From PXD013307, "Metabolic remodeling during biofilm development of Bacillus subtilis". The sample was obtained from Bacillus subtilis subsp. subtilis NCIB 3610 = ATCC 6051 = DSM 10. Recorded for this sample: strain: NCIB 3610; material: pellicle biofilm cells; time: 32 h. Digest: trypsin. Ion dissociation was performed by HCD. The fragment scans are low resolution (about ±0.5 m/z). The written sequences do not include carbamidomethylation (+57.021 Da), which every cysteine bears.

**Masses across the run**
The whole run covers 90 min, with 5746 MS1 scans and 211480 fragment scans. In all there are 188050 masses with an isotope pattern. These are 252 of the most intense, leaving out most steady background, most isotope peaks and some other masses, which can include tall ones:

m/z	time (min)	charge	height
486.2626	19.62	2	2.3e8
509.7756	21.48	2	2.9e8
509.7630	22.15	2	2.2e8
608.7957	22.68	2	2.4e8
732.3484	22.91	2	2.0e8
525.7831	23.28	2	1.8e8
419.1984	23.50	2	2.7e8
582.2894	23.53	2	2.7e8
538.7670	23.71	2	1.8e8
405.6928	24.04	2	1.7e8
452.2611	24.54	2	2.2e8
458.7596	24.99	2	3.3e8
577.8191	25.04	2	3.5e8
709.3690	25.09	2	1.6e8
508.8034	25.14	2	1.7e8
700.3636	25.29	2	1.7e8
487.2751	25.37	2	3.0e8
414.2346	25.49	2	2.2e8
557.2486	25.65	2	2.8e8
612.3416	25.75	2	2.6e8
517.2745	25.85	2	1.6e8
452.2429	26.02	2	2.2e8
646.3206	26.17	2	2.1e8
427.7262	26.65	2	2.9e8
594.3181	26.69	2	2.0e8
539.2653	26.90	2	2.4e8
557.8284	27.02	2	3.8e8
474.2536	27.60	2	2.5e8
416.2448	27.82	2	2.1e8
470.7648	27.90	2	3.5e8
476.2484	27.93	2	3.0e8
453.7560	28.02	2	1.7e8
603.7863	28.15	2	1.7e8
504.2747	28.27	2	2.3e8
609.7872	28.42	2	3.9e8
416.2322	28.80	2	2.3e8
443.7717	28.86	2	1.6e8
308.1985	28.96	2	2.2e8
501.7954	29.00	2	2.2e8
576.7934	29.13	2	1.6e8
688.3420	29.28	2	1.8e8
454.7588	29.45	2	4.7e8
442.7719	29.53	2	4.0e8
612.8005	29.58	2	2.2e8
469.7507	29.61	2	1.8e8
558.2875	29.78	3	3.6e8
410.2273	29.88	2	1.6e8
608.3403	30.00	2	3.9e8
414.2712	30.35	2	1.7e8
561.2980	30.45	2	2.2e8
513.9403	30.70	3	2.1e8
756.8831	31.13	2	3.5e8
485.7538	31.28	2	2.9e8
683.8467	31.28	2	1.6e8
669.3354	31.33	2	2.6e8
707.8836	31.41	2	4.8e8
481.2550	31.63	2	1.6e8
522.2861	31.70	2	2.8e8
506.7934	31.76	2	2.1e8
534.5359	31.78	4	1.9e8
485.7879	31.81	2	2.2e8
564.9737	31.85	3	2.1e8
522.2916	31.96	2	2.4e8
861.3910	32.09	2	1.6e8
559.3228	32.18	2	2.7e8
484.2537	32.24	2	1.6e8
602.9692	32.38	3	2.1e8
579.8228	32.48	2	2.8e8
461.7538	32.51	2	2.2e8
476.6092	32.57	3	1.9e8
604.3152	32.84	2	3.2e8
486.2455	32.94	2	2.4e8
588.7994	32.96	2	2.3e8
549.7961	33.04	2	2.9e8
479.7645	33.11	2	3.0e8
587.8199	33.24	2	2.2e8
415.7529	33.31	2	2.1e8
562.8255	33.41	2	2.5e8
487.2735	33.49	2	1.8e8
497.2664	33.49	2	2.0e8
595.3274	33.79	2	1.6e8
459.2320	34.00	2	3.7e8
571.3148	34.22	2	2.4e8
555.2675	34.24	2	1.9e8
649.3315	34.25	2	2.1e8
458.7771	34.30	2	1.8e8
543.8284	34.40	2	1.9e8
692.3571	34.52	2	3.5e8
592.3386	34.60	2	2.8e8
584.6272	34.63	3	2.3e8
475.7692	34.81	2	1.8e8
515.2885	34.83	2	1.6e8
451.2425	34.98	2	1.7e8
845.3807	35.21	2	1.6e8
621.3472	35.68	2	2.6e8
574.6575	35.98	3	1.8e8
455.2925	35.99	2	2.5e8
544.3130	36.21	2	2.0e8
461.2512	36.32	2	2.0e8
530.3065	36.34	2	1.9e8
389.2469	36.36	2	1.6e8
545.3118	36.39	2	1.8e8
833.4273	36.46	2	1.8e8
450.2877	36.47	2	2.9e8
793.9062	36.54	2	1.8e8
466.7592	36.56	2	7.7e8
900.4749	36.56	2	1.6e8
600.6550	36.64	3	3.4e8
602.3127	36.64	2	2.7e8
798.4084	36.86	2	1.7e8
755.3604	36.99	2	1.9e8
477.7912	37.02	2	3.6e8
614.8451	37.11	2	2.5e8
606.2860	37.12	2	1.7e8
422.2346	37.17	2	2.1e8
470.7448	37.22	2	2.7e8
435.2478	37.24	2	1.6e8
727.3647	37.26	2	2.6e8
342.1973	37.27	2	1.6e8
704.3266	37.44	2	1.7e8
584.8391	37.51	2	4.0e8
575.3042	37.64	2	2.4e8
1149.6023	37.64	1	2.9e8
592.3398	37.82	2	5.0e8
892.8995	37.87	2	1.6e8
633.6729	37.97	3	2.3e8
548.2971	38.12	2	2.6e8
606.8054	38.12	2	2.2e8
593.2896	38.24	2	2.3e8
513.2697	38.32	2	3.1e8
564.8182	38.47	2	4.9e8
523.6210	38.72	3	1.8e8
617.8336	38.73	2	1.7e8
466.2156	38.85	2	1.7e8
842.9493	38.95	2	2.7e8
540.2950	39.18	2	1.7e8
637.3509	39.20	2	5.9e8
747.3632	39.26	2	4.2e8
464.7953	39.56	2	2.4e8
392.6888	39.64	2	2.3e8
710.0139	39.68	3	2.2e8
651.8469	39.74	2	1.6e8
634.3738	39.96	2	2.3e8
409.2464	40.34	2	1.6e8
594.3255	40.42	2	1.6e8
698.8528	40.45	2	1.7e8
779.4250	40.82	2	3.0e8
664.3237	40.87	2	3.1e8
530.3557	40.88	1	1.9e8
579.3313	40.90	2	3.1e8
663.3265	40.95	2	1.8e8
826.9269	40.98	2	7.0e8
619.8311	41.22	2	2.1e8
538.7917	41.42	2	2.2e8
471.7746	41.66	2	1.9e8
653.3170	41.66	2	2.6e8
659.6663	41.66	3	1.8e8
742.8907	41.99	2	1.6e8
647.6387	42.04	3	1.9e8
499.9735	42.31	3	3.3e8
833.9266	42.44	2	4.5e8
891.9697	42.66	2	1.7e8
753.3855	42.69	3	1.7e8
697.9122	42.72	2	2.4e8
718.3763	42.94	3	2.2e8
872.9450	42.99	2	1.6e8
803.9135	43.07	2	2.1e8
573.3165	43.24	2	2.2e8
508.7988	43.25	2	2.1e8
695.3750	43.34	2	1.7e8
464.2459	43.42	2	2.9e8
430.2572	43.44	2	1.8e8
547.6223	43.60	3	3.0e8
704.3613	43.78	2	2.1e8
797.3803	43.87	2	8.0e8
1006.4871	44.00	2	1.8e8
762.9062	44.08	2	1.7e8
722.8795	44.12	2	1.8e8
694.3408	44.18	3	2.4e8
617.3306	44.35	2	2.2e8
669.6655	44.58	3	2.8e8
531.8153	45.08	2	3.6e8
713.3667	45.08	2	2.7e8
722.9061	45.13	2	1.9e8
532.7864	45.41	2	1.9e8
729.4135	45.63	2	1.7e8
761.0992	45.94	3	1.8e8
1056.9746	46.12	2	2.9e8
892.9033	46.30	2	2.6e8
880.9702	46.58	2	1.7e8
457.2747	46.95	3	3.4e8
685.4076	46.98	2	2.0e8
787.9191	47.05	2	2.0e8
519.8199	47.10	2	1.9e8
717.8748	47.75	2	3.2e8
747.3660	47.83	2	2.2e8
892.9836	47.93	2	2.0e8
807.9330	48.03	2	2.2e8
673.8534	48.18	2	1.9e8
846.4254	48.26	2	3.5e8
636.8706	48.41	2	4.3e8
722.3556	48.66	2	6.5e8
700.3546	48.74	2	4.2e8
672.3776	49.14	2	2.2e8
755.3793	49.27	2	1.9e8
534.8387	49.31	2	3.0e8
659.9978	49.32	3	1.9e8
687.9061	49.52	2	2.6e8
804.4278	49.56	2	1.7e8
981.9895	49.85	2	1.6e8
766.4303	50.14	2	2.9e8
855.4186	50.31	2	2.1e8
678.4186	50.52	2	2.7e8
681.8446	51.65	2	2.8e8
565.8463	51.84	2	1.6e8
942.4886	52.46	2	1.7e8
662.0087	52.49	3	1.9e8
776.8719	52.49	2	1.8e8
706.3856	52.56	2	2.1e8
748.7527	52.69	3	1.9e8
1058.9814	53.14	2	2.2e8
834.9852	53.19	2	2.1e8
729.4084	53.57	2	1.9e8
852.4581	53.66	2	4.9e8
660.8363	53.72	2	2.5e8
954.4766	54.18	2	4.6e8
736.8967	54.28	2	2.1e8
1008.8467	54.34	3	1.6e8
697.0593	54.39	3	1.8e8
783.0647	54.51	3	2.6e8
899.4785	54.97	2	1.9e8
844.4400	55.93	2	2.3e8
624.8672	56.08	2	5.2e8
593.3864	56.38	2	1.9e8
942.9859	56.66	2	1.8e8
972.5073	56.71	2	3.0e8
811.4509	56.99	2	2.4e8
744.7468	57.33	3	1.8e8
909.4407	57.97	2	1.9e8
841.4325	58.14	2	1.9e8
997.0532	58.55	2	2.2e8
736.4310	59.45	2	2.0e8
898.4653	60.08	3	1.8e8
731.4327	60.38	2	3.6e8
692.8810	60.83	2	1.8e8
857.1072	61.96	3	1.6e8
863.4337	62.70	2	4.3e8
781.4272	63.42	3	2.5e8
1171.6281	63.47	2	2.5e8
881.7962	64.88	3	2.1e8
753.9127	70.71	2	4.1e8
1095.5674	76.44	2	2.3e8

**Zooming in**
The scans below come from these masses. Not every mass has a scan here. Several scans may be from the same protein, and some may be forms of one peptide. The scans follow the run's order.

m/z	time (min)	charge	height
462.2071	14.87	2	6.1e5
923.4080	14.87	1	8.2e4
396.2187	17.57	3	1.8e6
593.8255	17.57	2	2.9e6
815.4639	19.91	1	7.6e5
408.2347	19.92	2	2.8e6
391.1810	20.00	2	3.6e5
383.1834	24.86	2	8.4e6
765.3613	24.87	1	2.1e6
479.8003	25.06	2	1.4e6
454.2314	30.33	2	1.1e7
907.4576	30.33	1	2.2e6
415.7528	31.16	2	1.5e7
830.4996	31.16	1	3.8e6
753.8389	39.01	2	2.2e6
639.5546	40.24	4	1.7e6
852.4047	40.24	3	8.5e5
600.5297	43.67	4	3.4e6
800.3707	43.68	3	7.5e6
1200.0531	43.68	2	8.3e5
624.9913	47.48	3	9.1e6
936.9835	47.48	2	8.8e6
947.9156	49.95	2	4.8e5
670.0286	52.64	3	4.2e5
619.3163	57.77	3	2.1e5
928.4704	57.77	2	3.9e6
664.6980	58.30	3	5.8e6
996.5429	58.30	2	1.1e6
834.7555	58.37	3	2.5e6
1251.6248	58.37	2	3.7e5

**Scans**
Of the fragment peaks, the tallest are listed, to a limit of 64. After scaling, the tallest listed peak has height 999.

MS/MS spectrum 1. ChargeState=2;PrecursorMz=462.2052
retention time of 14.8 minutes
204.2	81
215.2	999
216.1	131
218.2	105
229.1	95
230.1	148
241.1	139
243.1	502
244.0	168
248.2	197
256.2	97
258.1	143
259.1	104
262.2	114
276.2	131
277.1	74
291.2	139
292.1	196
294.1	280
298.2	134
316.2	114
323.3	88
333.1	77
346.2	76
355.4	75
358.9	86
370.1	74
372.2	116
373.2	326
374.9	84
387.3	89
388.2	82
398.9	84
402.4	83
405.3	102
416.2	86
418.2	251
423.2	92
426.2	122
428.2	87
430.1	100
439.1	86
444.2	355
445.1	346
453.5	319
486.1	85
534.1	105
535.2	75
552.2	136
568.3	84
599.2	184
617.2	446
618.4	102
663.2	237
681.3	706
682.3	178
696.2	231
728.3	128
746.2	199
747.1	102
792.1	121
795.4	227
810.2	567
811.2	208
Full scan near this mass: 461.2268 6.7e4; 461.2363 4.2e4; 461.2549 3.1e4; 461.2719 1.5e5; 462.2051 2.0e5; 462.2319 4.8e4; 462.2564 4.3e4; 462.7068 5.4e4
First choice: LEEEEM[Oxidation]K, confident
From: Phenylalanine--tRNA ligase alpha subunit (pheS, P17921)
What each peak is:
m/z 294.1: y2
m/z 423.2: y3
m/z 552.2: y4
m/z 681.3: y5
m/z 810.2: y6
m/z 243.1: b2
m/z 372.2: b3
m/z 215.2: a2
m/z 453.5: prec-18^2+
m/z 682.3: y5 M+1
m/z 811.2: y6 M+1

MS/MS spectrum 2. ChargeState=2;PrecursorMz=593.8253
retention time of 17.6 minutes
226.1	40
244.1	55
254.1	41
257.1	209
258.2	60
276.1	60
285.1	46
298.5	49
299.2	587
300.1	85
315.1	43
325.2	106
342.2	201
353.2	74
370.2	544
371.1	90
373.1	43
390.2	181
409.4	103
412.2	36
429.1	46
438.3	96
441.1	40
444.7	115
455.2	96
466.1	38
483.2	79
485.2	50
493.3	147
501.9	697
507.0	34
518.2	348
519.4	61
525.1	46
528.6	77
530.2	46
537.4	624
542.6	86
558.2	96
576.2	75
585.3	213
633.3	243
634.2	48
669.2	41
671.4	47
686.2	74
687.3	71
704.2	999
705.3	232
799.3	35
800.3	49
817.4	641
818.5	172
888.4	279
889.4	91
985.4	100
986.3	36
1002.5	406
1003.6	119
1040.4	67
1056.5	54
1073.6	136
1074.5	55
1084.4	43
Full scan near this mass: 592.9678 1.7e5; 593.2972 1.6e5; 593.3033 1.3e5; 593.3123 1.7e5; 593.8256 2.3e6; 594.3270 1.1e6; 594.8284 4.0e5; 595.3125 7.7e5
First choice: IANAIADKNEK, confident
From: Phenylalanine--tRNA ligase alpha subunit (pheS, P17921)
What each peak is:
m/z 276.1: y2
m/z 390.2: y3
m/z 518.2: y4
m/z 633.3: y5
m/z 704.2: y6
m/z 817.4: y7
m/z 409.4: y7^2+
m/z 888.4: y8
m/z 444.7: y8^2+
m/z 1002.5: y9
m/z 501.9: y9^2+
m/z 1073.6: y10
m/z 537.4: y10^2+
m/z 299.2: b3
m/z 370.2: b4
m/z 483.2: b5
m/z 669.2: b7
m/z 1040.4: b10
m/z 373.1: y3-17
m/z 800.3: y7-17
m/z 985.4: y9-17
m/z 1056.5: y10-17
m/z 353.2: b4-17
m/z 466.1: b5-17
m/z 342.2: a4
m/z 455.2: a5
m/z 371.1: b4 M+1
m/z 519.4: y4 M+1
m/z 634.2: y5 M+1
m/z 705.3: y6 M+1
m/z 818.5: y7 M+1
m/z 889.4: y8 M+1
m/z 986.3: y9-17 M+1
m/z 1003.6: y9 M+1
m/z 1074.5: y10 M+1

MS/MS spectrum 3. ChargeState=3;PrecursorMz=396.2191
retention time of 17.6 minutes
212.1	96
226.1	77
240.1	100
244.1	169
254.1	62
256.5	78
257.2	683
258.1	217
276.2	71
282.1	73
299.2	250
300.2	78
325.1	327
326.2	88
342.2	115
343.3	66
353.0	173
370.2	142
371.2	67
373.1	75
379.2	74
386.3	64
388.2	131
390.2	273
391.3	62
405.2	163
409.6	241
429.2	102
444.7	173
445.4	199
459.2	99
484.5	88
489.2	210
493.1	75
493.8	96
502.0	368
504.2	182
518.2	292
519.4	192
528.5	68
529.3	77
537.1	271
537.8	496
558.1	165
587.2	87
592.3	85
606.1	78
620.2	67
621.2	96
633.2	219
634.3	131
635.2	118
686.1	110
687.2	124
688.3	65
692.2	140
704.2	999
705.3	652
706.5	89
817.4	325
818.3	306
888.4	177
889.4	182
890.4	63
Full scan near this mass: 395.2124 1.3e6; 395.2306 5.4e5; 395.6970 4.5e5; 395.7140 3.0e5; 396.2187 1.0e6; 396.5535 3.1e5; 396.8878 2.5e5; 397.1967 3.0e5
The same neutral mass as scan 2, in a different charge state and at about the same time. Recurring here: scan 2's y4, y5, y6, y7, y7^2+, y8, y8^2+ and y9^2+.
First choice: IANAIADKNEK, confident
From: Phenylalanine--tRNA ligase alpha subunit (pheS, P17921)
What each peak is:
m/z 276.2: y2
m/z 518.2: y4
m/z 633.2: y5
m/z 704.2: y6
m/z 817.4: y7
m/z 409.6: y7^2+
m/z 888.4: y8
m/z 444.7: y8^2+
m/z 502.0: y9^2+
m/z 299.2: b3
m/z 370.2: b4
m/z 373.1: y3-17
m/z 687.2: y6-17
m/z 282.1: b3-17
m/z 688.3: y6-17 M+1

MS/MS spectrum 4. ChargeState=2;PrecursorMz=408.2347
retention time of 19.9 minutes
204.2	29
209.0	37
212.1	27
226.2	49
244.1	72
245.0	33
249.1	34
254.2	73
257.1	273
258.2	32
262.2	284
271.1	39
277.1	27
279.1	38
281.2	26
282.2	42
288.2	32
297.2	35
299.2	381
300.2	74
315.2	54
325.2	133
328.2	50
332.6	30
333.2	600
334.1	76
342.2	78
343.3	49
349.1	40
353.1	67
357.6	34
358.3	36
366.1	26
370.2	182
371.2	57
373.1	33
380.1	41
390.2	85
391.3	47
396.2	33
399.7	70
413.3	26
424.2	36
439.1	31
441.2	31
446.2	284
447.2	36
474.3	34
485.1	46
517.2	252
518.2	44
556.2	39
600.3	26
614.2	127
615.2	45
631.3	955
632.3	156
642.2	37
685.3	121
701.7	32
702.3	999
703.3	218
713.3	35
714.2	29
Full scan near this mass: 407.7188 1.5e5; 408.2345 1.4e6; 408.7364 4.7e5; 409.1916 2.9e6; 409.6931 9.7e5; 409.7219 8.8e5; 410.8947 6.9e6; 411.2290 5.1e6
Against scan 3, the neutral mass is about 371.18 Da lighter. The peaks in common include scan 3's b3 and b4. Moved by the same mass: that scan's y5 to 262.2 (y2 here), y6 to 333.2 (y3 here), y7 to 446.2 (y4 here), y8 to 517.2 (y5 here).
First choice: IANAIADK, confident
From: Phenylalanine--tRNA ligase alpha subunit (pheS, P17921)
What each peak is:
m/z 262.2: y2
m/z 333.2: y3
m/z 446.2: y4
m/z 517.2: y5
m/z 631.3: y6
m/z 702.3: y7
m/z 299.2: b3
m/z 370.2: b4
m/z 244.1: y2-18
m/z 614.2: y6-17
m/z 685.3: y7-17
m/z 282.2: b3-17
m/z 353.1: b4-17
m/z 271.1: a3
m/z 371.2: b4 M+1
m/z 447.2: y4 M+1
m/z 518.2: y5 M+1
m/z 615.2: y6-17 M+1
m/z 632.3: y6 M+1
m/z 703.3: y7 M+1

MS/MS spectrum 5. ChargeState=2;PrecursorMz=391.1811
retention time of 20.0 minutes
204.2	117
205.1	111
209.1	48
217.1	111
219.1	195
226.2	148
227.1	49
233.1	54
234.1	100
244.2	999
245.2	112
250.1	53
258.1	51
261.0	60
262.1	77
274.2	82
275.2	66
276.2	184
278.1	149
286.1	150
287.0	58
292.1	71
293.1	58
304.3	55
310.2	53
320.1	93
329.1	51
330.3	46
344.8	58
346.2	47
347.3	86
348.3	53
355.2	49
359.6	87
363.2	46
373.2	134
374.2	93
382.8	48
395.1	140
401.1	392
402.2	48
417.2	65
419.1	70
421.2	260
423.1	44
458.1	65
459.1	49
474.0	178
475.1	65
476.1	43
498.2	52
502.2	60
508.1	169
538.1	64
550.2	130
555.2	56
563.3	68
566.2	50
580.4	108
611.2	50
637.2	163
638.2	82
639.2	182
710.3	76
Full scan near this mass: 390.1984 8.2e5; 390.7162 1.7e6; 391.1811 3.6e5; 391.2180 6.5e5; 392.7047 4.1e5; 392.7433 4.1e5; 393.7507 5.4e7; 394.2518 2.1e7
First choice: M[Oxidation]AGFDPK, fairly confident
From: Phenylalanine--tRNA ligase alpha subunit (pheS, P17921)
What each peak is:
m/z 244.2: y2
m/z 563.3: y5
m/z 219.1: b2
m/z 276.2: b3
m/z 423.1: b4
m/z 538.1: b5
m/z 226.2: y2-18
m/z 258.1: b3-18

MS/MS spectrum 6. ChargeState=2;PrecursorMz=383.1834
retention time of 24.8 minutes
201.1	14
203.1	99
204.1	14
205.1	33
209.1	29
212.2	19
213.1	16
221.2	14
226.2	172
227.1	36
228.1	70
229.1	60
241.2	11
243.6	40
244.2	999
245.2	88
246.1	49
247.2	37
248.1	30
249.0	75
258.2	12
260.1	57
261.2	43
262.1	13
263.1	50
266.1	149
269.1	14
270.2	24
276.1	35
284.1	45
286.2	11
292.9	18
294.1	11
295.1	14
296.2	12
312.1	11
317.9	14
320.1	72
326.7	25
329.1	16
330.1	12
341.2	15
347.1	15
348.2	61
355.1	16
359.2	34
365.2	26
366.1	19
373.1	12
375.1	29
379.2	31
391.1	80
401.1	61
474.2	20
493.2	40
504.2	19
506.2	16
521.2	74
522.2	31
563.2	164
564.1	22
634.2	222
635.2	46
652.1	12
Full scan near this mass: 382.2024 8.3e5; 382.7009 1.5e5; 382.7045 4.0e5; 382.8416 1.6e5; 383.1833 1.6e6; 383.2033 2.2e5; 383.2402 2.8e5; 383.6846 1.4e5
Relative to scan 5, the neutral mass is about 16.00 Da lighter. The peaks in common include scan 5's y2 and y5. Shifted by that mass: scan 5's b2 to 203.1, b3 to 260.1.
First choice: MAGFDPK, confident
From: Phenylalanine--tRNA ligase alpha subunit (pheS, P17921)
What each peak is:
m/z 244.2: y2
m/z 359.2: y3
m/z 563.2: y5
m/z 634.2: y6
m/z 203.1: b2
m/z 260.1: b3
m/z 226.2: y2-18
m/z 564.1: y5 M+1
m/z 635.2: y6 M+1

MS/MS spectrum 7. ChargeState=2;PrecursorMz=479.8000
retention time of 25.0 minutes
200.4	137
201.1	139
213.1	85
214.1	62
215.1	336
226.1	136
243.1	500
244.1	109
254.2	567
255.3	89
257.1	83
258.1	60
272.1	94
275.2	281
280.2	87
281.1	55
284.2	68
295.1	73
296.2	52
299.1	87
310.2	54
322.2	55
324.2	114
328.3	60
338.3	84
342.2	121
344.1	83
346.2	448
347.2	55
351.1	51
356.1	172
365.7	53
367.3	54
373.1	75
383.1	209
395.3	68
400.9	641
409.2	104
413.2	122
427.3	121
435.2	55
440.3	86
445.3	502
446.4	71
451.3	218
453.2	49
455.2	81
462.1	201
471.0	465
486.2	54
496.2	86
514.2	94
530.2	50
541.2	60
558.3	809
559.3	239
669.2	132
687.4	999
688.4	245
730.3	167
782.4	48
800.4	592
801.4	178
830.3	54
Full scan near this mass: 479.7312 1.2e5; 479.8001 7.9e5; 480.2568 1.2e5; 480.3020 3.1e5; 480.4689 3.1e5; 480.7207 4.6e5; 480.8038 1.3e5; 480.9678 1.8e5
First choice: GTLELVAKK, confident
From: Phenylalanine--tRNA ligase alpha subunit (pheS, P17921)
What each peak is:
m/z 275.2: y2
m/z 346.2: y3
m/z 445.3: y4
m/z 558.3: y5
m/z 687.4: y6
m/z 800.4: y7
m/z 400.9: y7^2+
m/z 451.3: y8^2+
m/z 272.1: b3
m/z 514.2: b5
m/z 257.1: y2-18
m/z 782.4: y7-18
m/z 254.2: b3-18
m/z 383.1: b4-18
m/z 496.2: b5-18
m/z 486.2: a5
m/z 471.0: prec-18^2+
m/z 446.4: y4 M+1
m/z 559.3: y5 M+1
m/z 688.4: y6 M+1
m/z 801.4: y7 M+1

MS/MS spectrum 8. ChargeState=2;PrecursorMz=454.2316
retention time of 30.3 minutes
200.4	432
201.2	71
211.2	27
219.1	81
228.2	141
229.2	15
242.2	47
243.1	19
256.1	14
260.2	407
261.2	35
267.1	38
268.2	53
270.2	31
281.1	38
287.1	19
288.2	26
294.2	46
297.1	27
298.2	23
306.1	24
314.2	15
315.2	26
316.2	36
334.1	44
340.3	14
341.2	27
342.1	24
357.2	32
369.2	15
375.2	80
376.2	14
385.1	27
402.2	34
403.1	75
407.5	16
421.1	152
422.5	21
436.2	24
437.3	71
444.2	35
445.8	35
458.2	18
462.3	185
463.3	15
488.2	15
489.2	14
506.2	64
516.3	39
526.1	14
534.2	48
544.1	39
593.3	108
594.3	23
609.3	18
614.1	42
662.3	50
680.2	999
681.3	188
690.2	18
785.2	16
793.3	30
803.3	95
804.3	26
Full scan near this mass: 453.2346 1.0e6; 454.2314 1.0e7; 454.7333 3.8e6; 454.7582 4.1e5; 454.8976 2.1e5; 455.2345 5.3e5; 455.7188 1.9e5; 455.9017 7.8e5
First choice: NISMSDLK, confident
From: Phenylalanine--tRNA ligase alpha subunit (pheS, P17921)
What each peak is:
m/z 260.2: y2
m/z 375.2: y3
m/z 462.3: y4
m/z 593.3: y5
m/z 680.2: y6
m/z 793.3: y7
m/z 228.2: b2
m/z 315.2: b3
m/z 242.2: y2-18
m/z 357.2: y3-18
m/z 444.2: y4-18
m/z 662.3: y6-18
m/z 211.2: b2-17
m/z 376.2: y3 M+1
m/z 463.3: y4 M+1
m/z 594.3: y5 M+1
m/z 681.3: y6 M+1

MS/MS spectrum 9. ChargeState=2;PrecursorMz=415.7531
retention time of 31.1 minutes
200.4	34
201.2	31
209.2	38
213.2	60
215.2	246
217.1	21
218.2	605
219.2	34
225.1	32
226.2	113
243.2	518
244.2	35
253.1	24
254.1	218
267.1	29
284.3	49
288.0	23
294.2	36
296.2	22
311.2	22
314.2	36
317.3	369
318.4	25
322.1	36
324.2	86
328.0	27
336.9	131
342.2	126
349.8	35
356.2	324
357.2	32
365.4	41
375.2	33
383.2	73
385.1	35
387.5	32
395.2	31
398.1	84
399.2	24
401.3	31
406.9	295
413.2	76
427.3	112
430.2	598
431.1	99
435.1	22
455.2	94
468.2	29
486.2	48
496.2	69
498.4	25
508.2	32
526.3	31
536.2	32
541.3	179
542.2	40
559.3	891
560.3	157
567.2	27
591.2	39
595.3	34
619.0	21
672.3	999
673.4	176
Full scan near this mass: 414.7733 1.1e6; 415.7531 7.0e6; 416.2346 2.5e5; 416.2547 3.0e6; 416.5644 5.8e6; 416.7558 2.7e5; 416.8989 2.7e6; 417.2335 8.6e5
Against scan 7, this peptide measures about 128.09 Da lighter. Moved by the same mass: that scan's y3 to 218.2 (y2 here), y4 to 317.3 (y3 here), y5 to 430.2 (y4 here), y6 to 559.3 (y5 here), y7 to 672.3 (y6 here).
First choice: GTLELVAK, confident
From: Phenylalanine--tRNA ligase alpha subunit (pheS, P17921)
What each peak is:
m/z 218.2: y2
m/z 317.3: y3
m/z 430.2: y4
m/z 559.3: y5
m/z 672.3: y6
m/z 336.9: y6^2+
m/z 413.2: y4-17
m/z 541.3: y5-18
m/z 254.1: b3-18
m/z 383.2: b4-18
m/z 496.2: b5-18
m/z 595.3: b6-18
m/z 406.9: prec-18^2+
m/z 431.1: y4 M+1
m/z 560.3: y5 M+1
m/z 673.4: y6 M+1

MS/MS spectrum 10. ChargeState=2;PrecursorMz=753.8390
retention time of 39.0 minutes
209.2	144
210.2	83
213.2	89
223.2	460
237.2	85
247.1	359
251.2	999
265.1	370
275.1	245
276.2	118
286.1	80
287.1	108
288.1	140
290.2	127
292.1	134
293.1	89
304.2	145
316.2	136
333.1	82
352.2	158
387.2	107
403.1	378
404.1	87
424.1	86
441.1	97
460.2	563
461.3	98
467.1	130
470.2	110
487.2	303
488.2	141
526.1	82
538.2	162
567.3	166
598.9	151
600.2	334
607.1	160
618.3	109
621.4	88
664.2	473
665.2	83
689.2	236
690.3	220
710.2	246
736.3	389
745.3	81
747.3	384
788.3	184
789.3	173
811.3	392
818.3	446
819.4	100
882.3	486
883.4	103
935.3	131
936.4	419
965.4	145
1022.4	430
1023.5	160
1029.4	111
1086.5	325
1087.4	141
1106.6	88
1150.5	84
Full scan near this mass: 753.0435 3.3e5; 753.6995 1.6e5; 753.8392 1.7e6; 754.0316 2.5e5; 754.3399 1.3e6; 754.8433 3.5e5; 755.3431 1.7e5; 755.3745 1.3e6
First choice: EYQGFAFGM[Oxidation]GVER, confident
From: Phenylalanine--tRNA ligase alpha subunit (pheS, P17921)
What each peak is:
m/z 304.2: y2
m/z 403.1: y3
m/z 460.2: y4
m/z 664.2: y6
m/z 811.3: y7
m/z 882.3: y8
m/z 1086.5: y10
m/z 689.2: y12^2+
m/z 293.1: b2
m/z 286.1: y2-18
m/z 275.1: b2-18
m/z 265.1: a2
m/z 607.1: y5 or b5-18
m/z 1029.4: y9 or b9-18
m/z 461.3: y4 M+1
m/z 665.2: y6 M+1
m/z 883.4: y8 M+1
m/z 1087.4: y10 M+1

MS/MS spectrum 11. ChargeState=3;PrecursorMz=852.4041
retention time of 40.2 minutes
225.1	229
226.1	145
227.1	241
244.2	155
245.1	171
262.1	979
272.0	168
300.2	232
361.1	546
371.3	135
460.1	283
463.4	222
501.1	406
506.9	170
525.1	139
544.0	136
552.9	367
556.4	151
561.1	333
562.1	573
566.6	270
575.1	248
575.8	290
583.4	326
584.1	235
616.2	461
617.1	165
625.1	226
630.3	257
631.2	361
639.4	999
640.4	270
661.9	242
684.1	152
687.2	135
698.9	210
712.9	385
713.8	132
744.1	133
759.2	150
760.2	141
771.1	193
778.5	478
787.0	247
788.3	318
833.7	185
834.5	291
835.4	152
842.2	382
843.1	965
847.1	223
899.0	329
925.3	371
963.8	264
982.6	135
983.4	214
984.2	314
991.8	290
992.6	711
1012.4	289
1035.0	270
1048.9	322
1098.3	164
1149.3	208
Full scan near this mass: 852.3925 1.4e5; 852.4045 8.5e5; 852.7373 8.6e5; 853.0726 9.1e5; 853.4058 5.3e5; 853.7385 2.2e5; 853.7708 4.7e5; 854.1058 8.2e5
First choice: RDNDDATHSHQFMQIEGLVVDK, confident
From: Phenylalanine--tRNA ligase alpha subunit (pheS, P17921)
What each peak is:
m/z 262.1: y2
m/z 361.1: y3
m/z 460.1: y4
m/z 630.3: y6
m/z 759.2: y7
m/z 272.0: b2
m/z 501.1: b4
m/z 616.2: b5
m/z 687.2: b6
m/z 788.3: b7
m/z 925.3: b8
m/z 463.4: b8^2+
m/z 1012.4: b9
m/z 506.9: b9^2+
m/z 1149.3: b10
m/z 575.1: b10^2+
m/z 639.4: b11^2+
m/z 712.9: b12^2+
m/z 778.5: b13^2+
m/z 842.2: b14^2+
m/z 562.1: b14^3+
m/z 899.0: b15^2+
m/z 963.8: b16^2+
m/z 991.8: b17^2+
m/z 1048.9: b18^2+
m/z 1098.3: b19^2+
m/z 617.1: b5 M+1

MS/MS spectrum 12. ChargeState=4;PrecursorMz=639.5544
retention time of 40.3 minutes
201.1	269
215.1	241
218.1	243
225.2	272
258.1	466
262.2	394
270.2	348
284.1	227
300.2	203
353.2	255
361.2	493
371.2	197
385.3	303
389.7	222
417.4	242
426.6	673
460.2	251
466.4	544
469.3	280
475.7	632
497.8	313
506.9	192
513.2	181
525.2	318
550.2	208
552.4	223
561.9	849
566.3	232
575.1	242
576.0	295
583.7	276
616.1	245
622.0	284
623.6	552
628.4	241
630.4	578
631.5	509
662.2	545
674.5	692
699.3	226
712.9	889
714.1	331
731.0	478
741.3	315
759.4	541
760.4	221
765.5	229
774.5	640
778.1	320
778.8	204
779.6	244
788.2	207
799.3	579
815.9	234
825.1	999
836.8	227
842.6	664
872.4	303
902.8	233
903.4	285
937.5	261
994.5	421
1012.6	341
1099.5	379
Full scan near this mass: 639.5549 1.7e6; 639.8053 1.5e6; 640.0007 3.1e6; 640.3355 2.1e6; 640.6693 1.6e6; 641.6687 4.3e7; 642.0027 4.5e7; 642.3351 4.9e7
Same neutral mass as scan 11, at another charge and at about the same time. Recurring here: that scan's b12^2+, b13^2+, b14^2+, y2, y3, y4, y6 and y7.
First choice: RDNDDATHSHQFMQIEGLVVDK, confident
From: Phenylalanine--tRNA ligase alpha subunit (pheS, P17921)
What each peak is:
m/z 262.2: y2
m/z 361.2: y3
m/z 460.2: y4
m/z 630.4: y6
m/z 759.4: y7
m/z 815.9: y14^2+
m/z 788.2: b7
m/z 506.9: b9^2+
m/z 426.6: b11^3+
m/z 712.9: b12^2+
m/z 475.7: b12^3+
m/z 778.1: b13^2+
m/z 842.6: b14^2+
m/z 699.3: b18^3+
m/z 765.5: b20^3+
m/z 566.3: y10^2+ or b10-18^2+
m/z 760.4: y7 M+1

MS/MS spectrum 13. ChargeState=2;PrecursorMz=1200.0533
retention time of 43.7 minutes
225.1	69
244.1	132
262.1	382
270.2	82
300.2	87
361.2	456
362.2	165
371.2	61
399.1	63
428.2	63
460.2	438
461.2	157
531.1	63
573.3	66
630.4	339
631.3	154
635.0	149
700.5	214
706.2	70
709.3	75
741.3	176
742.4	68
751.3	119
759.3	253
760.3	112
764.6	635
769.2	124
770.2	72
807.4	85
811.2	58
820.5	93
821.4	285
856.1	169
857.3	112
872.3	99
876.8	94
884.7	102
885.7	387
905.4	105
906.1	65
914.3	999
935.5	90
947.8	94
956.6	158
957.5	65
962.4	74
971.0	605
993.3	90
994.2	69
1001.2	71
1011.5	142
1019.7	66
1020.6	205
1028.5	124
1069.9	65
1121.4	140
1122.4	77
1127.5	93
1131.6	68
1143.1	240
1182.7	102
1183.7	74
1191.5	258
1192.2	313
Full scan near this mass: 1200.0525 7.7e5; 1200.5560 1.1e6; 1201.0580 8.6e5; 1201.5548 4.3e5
Against scan 12, this peptide measures about 156.10 Da lighter. Recurring here: scan 12's y2, y3, y6 and y7. Shifted by that mass, divided by the ion's charge: scan 12's b12^2+ to 635.0 (b11^2+ here), b14^2+ to 764.6 (b13^2+ here).
First choice: DNDDATHSHQFMQIEGLVVDK, confident
From: Phenylalanine--tRNA ligase alpha subunit (pheS, P17921)
What each peak is:
m/z 262.1: y2
m/z 361.2: y3
m/z 573.3: y5
m/z 630.4: y6
m/z 759.3: y7
m/z 872.3: y8
m/z 1131.6: y10
m/z 884.7: y15^2+
m/z 531.1: b5
m/z 769.2: b7
m/z 856.1: b8
m/z 993.3: b9
m/z 1121.4: b10
m/z 635.0: b11^2+
m/z 764.6: b13^2+
m/z 914.3: b16^2+
m/z 244.1: y2-18
m/z 751.3: b7-18
m/z 460.2: y4 or b4
m/z 741.3: a7 or y7-18
m/z 631.3: y6 M+1
m/z 760.3: y7 M+1
m/z 770.2: b7 M+1
m/z 857.3: b8 M+1
m/z 994.2: b9 M+1
m/z 1122.4: b10 M+1

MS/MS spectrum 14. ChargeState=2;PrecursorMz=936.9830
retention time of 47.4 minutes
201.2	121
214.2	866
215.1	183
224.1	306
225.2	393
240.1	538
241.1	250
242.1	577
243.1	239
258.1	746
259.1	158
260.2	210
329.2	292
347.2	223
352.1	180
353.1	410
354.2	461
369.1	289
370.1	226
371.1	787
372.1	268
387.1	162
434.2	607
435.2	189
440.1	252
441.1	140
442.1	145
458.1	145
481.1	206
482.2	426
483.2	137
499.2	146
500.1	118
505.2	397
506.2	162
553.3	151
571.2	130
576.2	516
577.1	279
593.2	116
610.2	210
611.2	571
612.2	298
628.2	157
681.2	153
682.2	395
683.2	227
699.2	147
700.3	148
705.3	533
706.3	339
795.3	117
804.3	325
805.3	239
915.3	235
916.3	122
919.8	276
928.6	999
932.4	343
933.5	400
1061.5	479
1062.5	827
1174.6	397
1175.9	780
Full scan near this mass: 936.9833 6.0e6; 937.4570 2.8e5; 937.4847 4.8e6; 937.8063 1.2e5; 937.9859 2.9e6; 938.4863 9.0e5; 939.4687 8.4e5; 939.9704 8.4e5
First choice: QLEQEALEQVEAASSLK, confident
From: Phenylalanine--tRNA ligase alpha subunit (pheS, P17921)
What each peak is:
m/z 260.2: y2
m/z 347.2: y3
m/z 434.2: y4
m/z 505.2: y5
m/z 576.2: y6
m/z 705.3: y7
m/z 804.3: y8
m/z 932.4: y9
m/z 1061.5: y10
m/z 1174.6: y11
m/z 242.1: b2
m/z 371.1: b3
m/z 499.2: b4
m/z 628.2: b5
m/z 699.2: b6
m/z 329.2: y3-18
m/z 224.1: b2-18
m/z 353.1: b3-18
m/z 354.2: b3-17
m/z 481.1: b4-18
m/z 482.2: b4-17
m/z 610.2: b5-18
m/z 611.2: b5-17
m/z 682.2: b6-17
m/z 795.3: b7-17
m/z 214.2: a2
m/z 372.1: b3 M+1
m/z 435.2: y4 M+1
m/z 483.2: b4-17 M+1
m/z 506.2: y5 M+1
m/z 612.2: b5-17 M+1
m/z 683.2: b6-17 M+1

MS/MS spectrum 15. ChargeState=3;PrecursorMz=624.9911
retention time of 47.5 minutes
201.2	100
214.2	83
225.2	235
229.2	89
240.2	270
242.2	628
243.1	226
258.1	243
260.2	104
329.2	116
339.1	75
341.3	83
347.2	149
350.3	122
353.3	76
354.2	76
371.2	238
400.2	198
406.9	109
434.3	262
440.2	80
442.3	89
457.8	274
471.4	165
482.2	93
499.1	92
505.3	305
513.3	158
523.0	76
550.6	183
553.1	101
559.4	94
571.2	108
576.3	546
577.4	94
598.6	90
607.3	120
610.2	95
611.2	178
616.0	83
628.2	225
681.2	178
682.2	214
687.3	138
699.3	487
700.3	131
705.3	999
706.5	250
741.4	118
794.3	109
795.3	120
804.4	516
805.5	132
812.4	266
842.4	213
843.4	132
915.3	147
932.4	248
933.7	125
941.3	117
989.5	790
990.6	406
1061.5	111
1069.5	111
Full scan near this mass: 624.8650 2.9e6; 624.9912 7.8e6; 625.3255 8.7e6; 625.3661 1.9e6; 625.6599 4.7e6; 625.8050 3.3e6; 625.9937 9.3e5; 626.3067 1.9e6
The same neutral mass as scan 14, in a different charge state and at about the same time. Recurring here: scan 14's y3, y4, y5, y6, y7, y8, y9 and y10.
First choice: QLEQEALEQVEAASSLK, confident
From: Phenylalanine--tRNA ligase alpha subunit (pheS, P17921)
What each peak is:
m/z 260.2: y2
m/z 347.2: y3
m/z 434.3: y4
m/z 505.3: y5
m/z 576.3: y6
m/z 705.3: y7
m/z 804.4: y8
m/z 932.4: y9
m/z 1061.5: y10
m/z 371.2: b3
m/z 628.2: b5
m/z 699.3: b6
m/z 812.4: b7
m/z 941.3: b8
m/z 471.4: b8^2+
m/z 1069.5: b9
m/z 329.2: y3-18
m/z 523.0: y10-17^2+
m/z 354.2: b3-17
m/z 482.2: b4-17
m/z 610.2: b5-18
m/z 611.2: b5-17
m/z 794.3: b7-18
m/z 795.3: b7-17
m/z 214.2: a2
m/z 242.2: b2 or y2-18
m/z 577.4: y6 M+1
m/z 700.3: b6 M+1
m/z 706.5: y7 M+1
m/z 805.5: y8 M+1

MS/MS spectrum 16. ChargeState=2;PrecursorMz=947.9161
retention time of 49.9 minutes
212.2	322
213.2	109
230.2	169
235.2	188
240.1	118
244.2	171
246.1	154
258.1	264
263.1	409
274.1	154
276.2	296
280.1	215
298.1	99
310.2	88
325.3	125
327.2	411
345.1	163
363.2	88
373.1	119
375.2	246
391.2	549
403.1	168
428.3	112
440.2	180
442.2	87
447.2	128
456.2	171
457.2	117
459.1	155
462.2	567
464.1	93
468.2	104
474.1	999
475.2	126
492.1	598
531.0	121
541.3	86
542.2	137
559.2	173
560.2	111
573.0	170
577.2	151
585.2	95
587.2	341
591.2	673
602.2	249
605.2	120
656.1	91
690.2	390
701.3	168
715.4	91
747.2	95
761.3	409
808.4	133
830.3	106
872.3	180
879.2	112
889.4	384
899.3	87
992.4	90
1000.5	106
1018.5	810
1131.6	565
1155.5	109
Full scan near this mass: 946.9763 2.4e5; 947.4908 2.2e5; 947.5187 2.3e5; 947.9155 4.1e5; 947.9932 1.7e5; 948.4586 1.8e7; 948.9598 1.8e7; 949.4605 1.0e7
First choice: DM[Oxidation]QDSFYITEETLMR, fairly confident
From: Phenylalanine--tRNA ligase alpha subunit (pheS, P17921)
What each peak is:
m/z 879.2: y7
m/z 440.2: y7^2+
m/z 992.4: y8
m/z 1155.5: y9
m/z 263.1: b2
m/z 391.2: b3
m/z 373.1: b3-18
m/z 235.2: a2
m/z 363.2: a3

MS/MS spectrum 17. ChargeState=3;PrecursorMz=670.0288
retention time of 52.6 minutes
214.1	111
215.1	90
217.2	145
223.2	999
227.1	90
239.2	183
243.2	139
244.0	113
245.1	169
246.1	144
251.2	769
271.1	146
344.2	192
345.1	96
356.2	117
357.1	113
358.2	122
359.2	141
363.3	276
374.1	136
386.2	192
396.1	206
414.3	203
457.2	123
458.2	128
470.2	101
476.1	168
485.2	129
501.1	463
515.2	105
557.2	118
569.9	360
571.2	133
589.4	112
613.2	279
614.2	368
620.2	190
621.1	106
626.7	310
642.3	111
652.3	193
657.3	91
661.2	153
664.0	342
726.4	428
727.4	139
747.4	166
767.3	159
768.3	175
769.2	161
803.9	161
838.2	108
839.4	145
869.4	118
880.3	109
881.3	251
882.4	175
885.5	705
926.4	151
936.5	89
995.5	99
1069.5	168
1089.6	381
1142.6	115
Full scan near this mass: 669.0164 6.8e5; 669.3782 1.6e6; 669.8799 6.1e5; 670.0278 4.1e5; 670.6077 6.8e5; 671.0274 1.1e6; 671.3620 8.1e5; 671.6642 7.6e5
First choice: GTGWIEILGAGM[Oxidation]VHPNVLK, fairly confident
From: Phenylalanine--tRNA ligase alpha subunit (pheS, P17921)
What each peak is:
m/z 359.2: y3
m/z 569.9: y11^2+
m/z 626.7: y12^2+
m/z 747.4: y14^2+
m/z 803.9: y15^2+
m/z 515.2: b5
m/z 768.3: b15^2+
m/z 243.2: y2-17
m/z 936.5: y8-17
m/z 664.0: prec-18^3+

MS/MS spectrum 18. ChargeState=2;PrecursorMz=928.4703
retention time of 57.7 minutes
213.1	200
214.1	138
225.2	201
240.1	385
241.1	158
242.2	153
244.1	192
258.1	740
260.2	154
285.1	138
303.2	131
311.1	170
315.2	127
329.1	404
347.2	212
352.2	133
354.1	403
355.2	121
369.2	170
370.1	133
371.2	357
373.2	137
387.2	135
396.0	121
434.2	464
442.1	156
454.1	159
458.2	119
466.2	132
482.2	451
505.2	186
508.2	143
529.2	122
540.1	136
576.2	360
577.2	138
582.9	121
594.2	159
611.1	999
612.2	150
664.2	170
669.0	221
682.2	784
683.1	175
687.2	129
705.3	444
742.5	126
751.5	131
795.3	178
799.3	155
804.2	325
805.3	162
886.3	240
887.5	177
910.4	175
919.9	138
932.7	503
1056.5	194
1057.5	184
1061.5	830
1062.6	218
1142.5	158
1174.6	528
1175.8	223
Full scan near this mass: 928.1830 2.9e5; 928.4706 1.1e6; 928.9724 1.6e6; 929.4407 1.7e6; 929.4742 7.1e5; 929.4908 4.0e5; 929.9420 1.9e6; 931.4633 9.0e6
Compared with scan 14, this peptide measures about 17.03 Da lighter. Shared peaks include that scan's y4, y5, y6, y7, y8, y9, y10 and y11. Shifted by that mass: scan 14's b2 to 225.2, b3 to 354.1, b4 to 482.2, b5 to 611.1, b6 to 682.2.
First choice: [Gln->pyro-Glu]-QLEQEALEQVEAASSLK, confident
From: Phenylalanine--tRNA ligase alpha subunit (pheS, P17921)
What each peak is:
m/z 260.2: y2
m/z 347.2: y3
m/z 434.2: y4
m/z 505.2: y5
m/z 576.2: y6
m/z 705.3: y7
m/z 804.2: y8
m/z 932.7: y9
m/z 1061.5: y10
m/z 1174.6: y11
m/z 225.2: b2
m/z 354.1: b3
m/z 482.2: b4
m/z 611.1: b5
m/z 682.2: b6
m/z 795.3: b7
m/z 594.2: b5-17
m/z 664.2: b6-18
m/z 454.1: a4
m/z 355.2: b3 M+1
m/z 577.2: y6 M+1
m/z 612.2: b5 M+1
m/z 683.1: b6 M+1
m/z 805.3: y8 M+1
m/z 1062.6: y10 M+1
m/z 1175.8: y11 M+1

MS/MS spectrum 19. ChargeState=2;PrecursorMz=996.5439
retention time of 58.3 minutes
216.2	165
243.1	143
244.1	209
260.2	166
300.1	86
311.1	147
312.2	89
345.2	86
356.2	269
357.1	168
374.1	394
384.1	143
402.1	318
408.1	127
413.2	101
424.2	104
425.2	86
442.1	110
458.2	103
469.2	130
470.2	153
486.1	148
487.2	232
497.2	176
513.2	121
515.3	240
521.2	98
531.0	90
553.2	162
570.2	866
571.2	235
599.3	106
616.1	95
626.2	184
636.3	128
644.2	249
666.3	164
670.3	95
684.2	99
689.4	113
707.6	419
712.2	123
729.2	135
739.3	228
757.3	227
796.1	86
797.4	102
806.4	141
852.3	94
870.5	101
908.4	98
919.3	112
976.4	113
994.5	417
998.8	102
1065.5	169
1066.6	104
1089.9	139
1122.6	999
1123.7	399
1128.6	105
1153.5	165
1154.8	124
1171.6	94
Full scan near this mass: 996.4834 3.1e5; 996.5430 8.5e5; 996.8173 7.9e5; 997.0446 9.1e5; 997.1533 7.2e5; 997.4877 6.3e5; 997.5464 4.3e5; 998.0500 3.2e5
First choice: GTGWIEILGAGMVHPNVLK, confident
From: Phenylalanine--tRNA ligase alpha subunit (pheS, P17921)
What each peak is:
m/z 260.2: y2
m/z 570.2: y5
m/z 707.6: y6
m/z 806.4: y7
m/z 994.5: y9
m/z 1065.5: y10
m/z 1122.6: y11
m/z 796.1: y15^2+
m/z 216.2: b3
m/z 402.1: b4
m/z 515.3: b5
m/z 644.2: b6
m/z 757.3: b7
m/z 870.5: b8
m/z 243.1: y2-17
m/z 689.4: y6-18
m/z 384.1: b4-18
m/z 497.2: b5-18
m/z 626.2: b6-18
m/z 739.3: b7-18
m/z 852.3: b8-18
m/z 374.1: a4
m/z 487.2: a5
m/z 571.2: y5 M+1
m/z 1066.6: y10 M+1
m/z 1123.7: y11 M+1

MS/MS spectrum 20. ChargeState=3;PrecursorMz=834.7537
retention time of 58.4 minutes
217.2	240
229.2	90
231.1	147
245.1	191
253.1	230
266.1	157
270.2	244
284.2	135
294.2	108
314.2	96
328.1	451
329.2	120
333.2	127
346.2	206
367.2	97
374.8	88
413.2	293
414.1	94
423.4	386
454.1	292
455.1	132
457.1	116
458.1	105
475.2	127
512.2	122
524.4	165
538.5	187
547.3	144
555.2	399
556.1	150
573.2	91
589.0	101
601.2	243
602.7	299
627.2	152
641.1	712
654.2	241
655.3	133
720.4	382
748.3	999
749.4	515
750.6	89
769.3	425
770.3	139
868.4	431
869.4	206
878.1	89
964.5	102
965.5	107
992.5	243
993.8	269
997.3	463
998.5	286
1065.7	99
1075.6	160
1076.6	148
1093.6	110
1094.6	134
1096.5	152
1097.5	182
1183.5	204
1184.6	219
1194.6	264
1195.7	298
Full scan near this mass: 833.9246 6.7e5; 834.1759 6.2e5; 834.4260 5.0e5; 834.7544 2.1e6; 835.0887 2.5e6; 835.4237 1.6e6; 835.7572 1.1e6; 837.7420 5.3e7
First choice: LRPSFFPFTEPSVEVDVTCFK, confident
From: Phenylalanine--tRNA ligase alpha subunit (pheS, P17921)
What each peak is:
m/z 294.2: y2
m/z 454.1: y3
m/z 555.2: y4
m/z 654.2: y5
m/z 328.1: y5^2+
m/z 769.3: y6
m/z 868.4: y7
m/z 997.3: y8
m/z 1096.5: y9
m/z 1183.5: y10
m/z 641.1: y11^2+
m/z 878.1: y15^2+
m/z 270.2: b2
m/z 367.2: b3
m/z 601.2: b5
m/z 748.3: b6
m/z 374.8: b6^2+
m/z 423.4: b7^2+
m/z 992.5: b8
m/z 1093.6: b9
m/z 547.3: b9^2+
m/z 253.1: b2-17
m/z 602.7: b10-18^2+
m/z 965.5: b17-18^2+
m/z 573.2: a5
m/z 720.4: a6
m/z 964.5: a8
m/z 556.1: y4 M+1
m/z 655.3: y5 M+1
m/z 749.4: b6 M+1
m/z 770.3: y6 M+1
m/z 869.4: y7 M+1
m/z 998.5: y8 M+1

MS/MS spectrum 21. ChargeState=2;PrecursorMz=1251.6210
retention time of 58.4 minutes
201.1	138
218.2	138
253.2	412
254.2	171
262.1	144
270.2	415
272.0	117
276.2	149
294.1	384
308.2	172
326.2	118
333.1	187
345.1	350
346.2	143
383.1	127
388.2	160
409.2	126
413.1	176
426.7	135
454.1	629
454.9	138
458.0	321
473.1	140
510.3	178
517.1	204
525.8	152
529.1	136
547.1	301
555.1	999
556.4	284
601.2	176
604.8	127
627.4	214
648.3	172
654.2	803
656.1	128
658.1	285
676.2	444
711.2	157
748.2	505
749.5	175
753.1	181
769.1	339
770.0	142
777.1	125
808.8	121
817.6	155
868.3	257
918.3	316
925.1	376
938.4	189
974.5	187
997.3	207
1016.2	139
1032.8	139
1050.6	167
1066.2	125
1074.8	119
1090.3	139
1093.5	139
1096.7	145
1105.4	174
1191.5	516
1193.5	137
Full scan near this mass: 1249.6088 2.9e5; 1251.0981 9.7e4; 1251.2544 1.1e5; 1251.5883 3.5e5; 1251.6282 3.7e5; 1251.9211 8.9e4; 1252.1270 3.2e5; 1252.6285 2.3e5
The same neutral mass as scan 20, in a different charge state and at about the same time. Shared peaks include that scan's b6, b9, y2, y4, y5, y6, y7 and y8.
First choice: LRPSFFPFTEPSVEVDVTCFK, confident
From: Phenylalanine--tRNA ligase alpha subunit (pheS, P17921)
What each peak is:
m/z 294.1: y2
m/z 555.1: y4
m/z 654.2: y5
m/z 769.1: y6
m/z 868.3: y7
m/z 997.3: y8
m/z 270.2: b2
m/z 601.2: b5
m/z 748.2: b6
m/z 1093.5: b9
m/z 925.1: b16^2+
m/z 253.2: b2-17
m/z 454.1: y3 or b4
m/z 974.5: b8-18 or b17^2+
m/z 770.0: y6 M+1

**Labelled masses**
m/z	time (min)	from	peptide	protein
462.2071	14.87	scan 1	LEEEEM[Oxidation]K	pheS
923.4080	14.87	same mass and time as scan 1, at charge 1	LEEEEM[Oxidation]K	pheS
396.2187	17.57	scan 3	IANAIADKNEK	pheS
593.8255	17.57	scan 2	IANAIADKNEK	pheS
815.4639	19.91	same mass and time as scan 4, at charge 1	IANAIADK	pheS
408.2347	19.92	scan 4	IANAIADK	pheS
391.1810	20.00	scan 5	M[Oxidation]AGFDPK	pheS
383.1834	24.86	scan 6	MAGFDPK	pheS
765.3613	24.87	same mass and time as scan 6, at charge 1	MAGFDPK	pheS
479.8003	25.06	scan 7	GTLELVAKK	pheS
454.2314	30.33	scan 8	NISMSDLK	pheS
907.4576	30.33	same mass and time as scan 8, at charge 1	NISMSDLK	pheS
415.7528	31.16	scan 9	GTLELVAK	pheS
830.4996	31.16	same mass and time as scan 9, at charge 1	GTLELVAK	pheS
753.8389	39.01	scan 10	EYQGFAFGM[Oxidation]GVER	pheS
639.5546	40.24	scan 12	RDNDDATHSHQFMQIEGLVVDK	pheS
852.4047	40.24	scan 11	RDNDDATHSHQFMQIEGLVVDK	pheS
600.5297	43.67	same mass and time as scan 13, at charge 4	DNDDATHSHQFMQIEGLVVDK	pheS
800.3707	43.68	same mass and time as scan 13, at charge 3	DNDDATHSHQFMQIEGLVVDK	pheS
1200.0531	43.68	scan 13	DNDDATHSHQFMQIEGLVVDK	pheS
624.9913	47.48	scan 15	QLEQEALEQVEAASSLK	pheS
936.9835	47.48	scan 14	QLEQEALEQVEAASSLK	pheS
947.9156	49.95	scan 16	DM[Oxidation]QDSFYITEETLMR	pheS
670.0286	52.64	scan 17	GTGWIEILGAGM[Oxidation]VHPNVLK	pheS
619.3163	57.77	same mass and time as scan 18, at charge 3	[Gln->pyro-Glu]-QLEQEALEQVEAASSLK	pheS
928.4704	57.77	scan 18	[Gln->pyro-Glu]-QLEQEALEQVEAASSLK	pheS
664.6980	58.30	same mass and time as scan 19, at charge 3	GTGWIEILGAGMVHPNVLK	pheS
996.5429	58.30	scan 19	GTGWIEILGAGMVHPNVLK	pheS
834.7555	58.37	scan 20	LRPSFFPFTEPSVEVDVTCFK	pheS
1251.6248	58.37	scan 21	LRPSFFPFTEPSVEVDVTCFK	pheS

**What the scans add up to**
- Scans 1, 2, 3, 4, 5, 6, 7, 8, 9, 10, 11, 12, 13, 14, 15, 16, 17, 18, 19, 20 and 21: 14 peptides of Phenylalanine--tRNA ligase alpha subunit (pheS, P17921). These scans cover residues 7-23, 68-85, 154-168, 199-237, 247-267 and 278-316 of its 344 residues.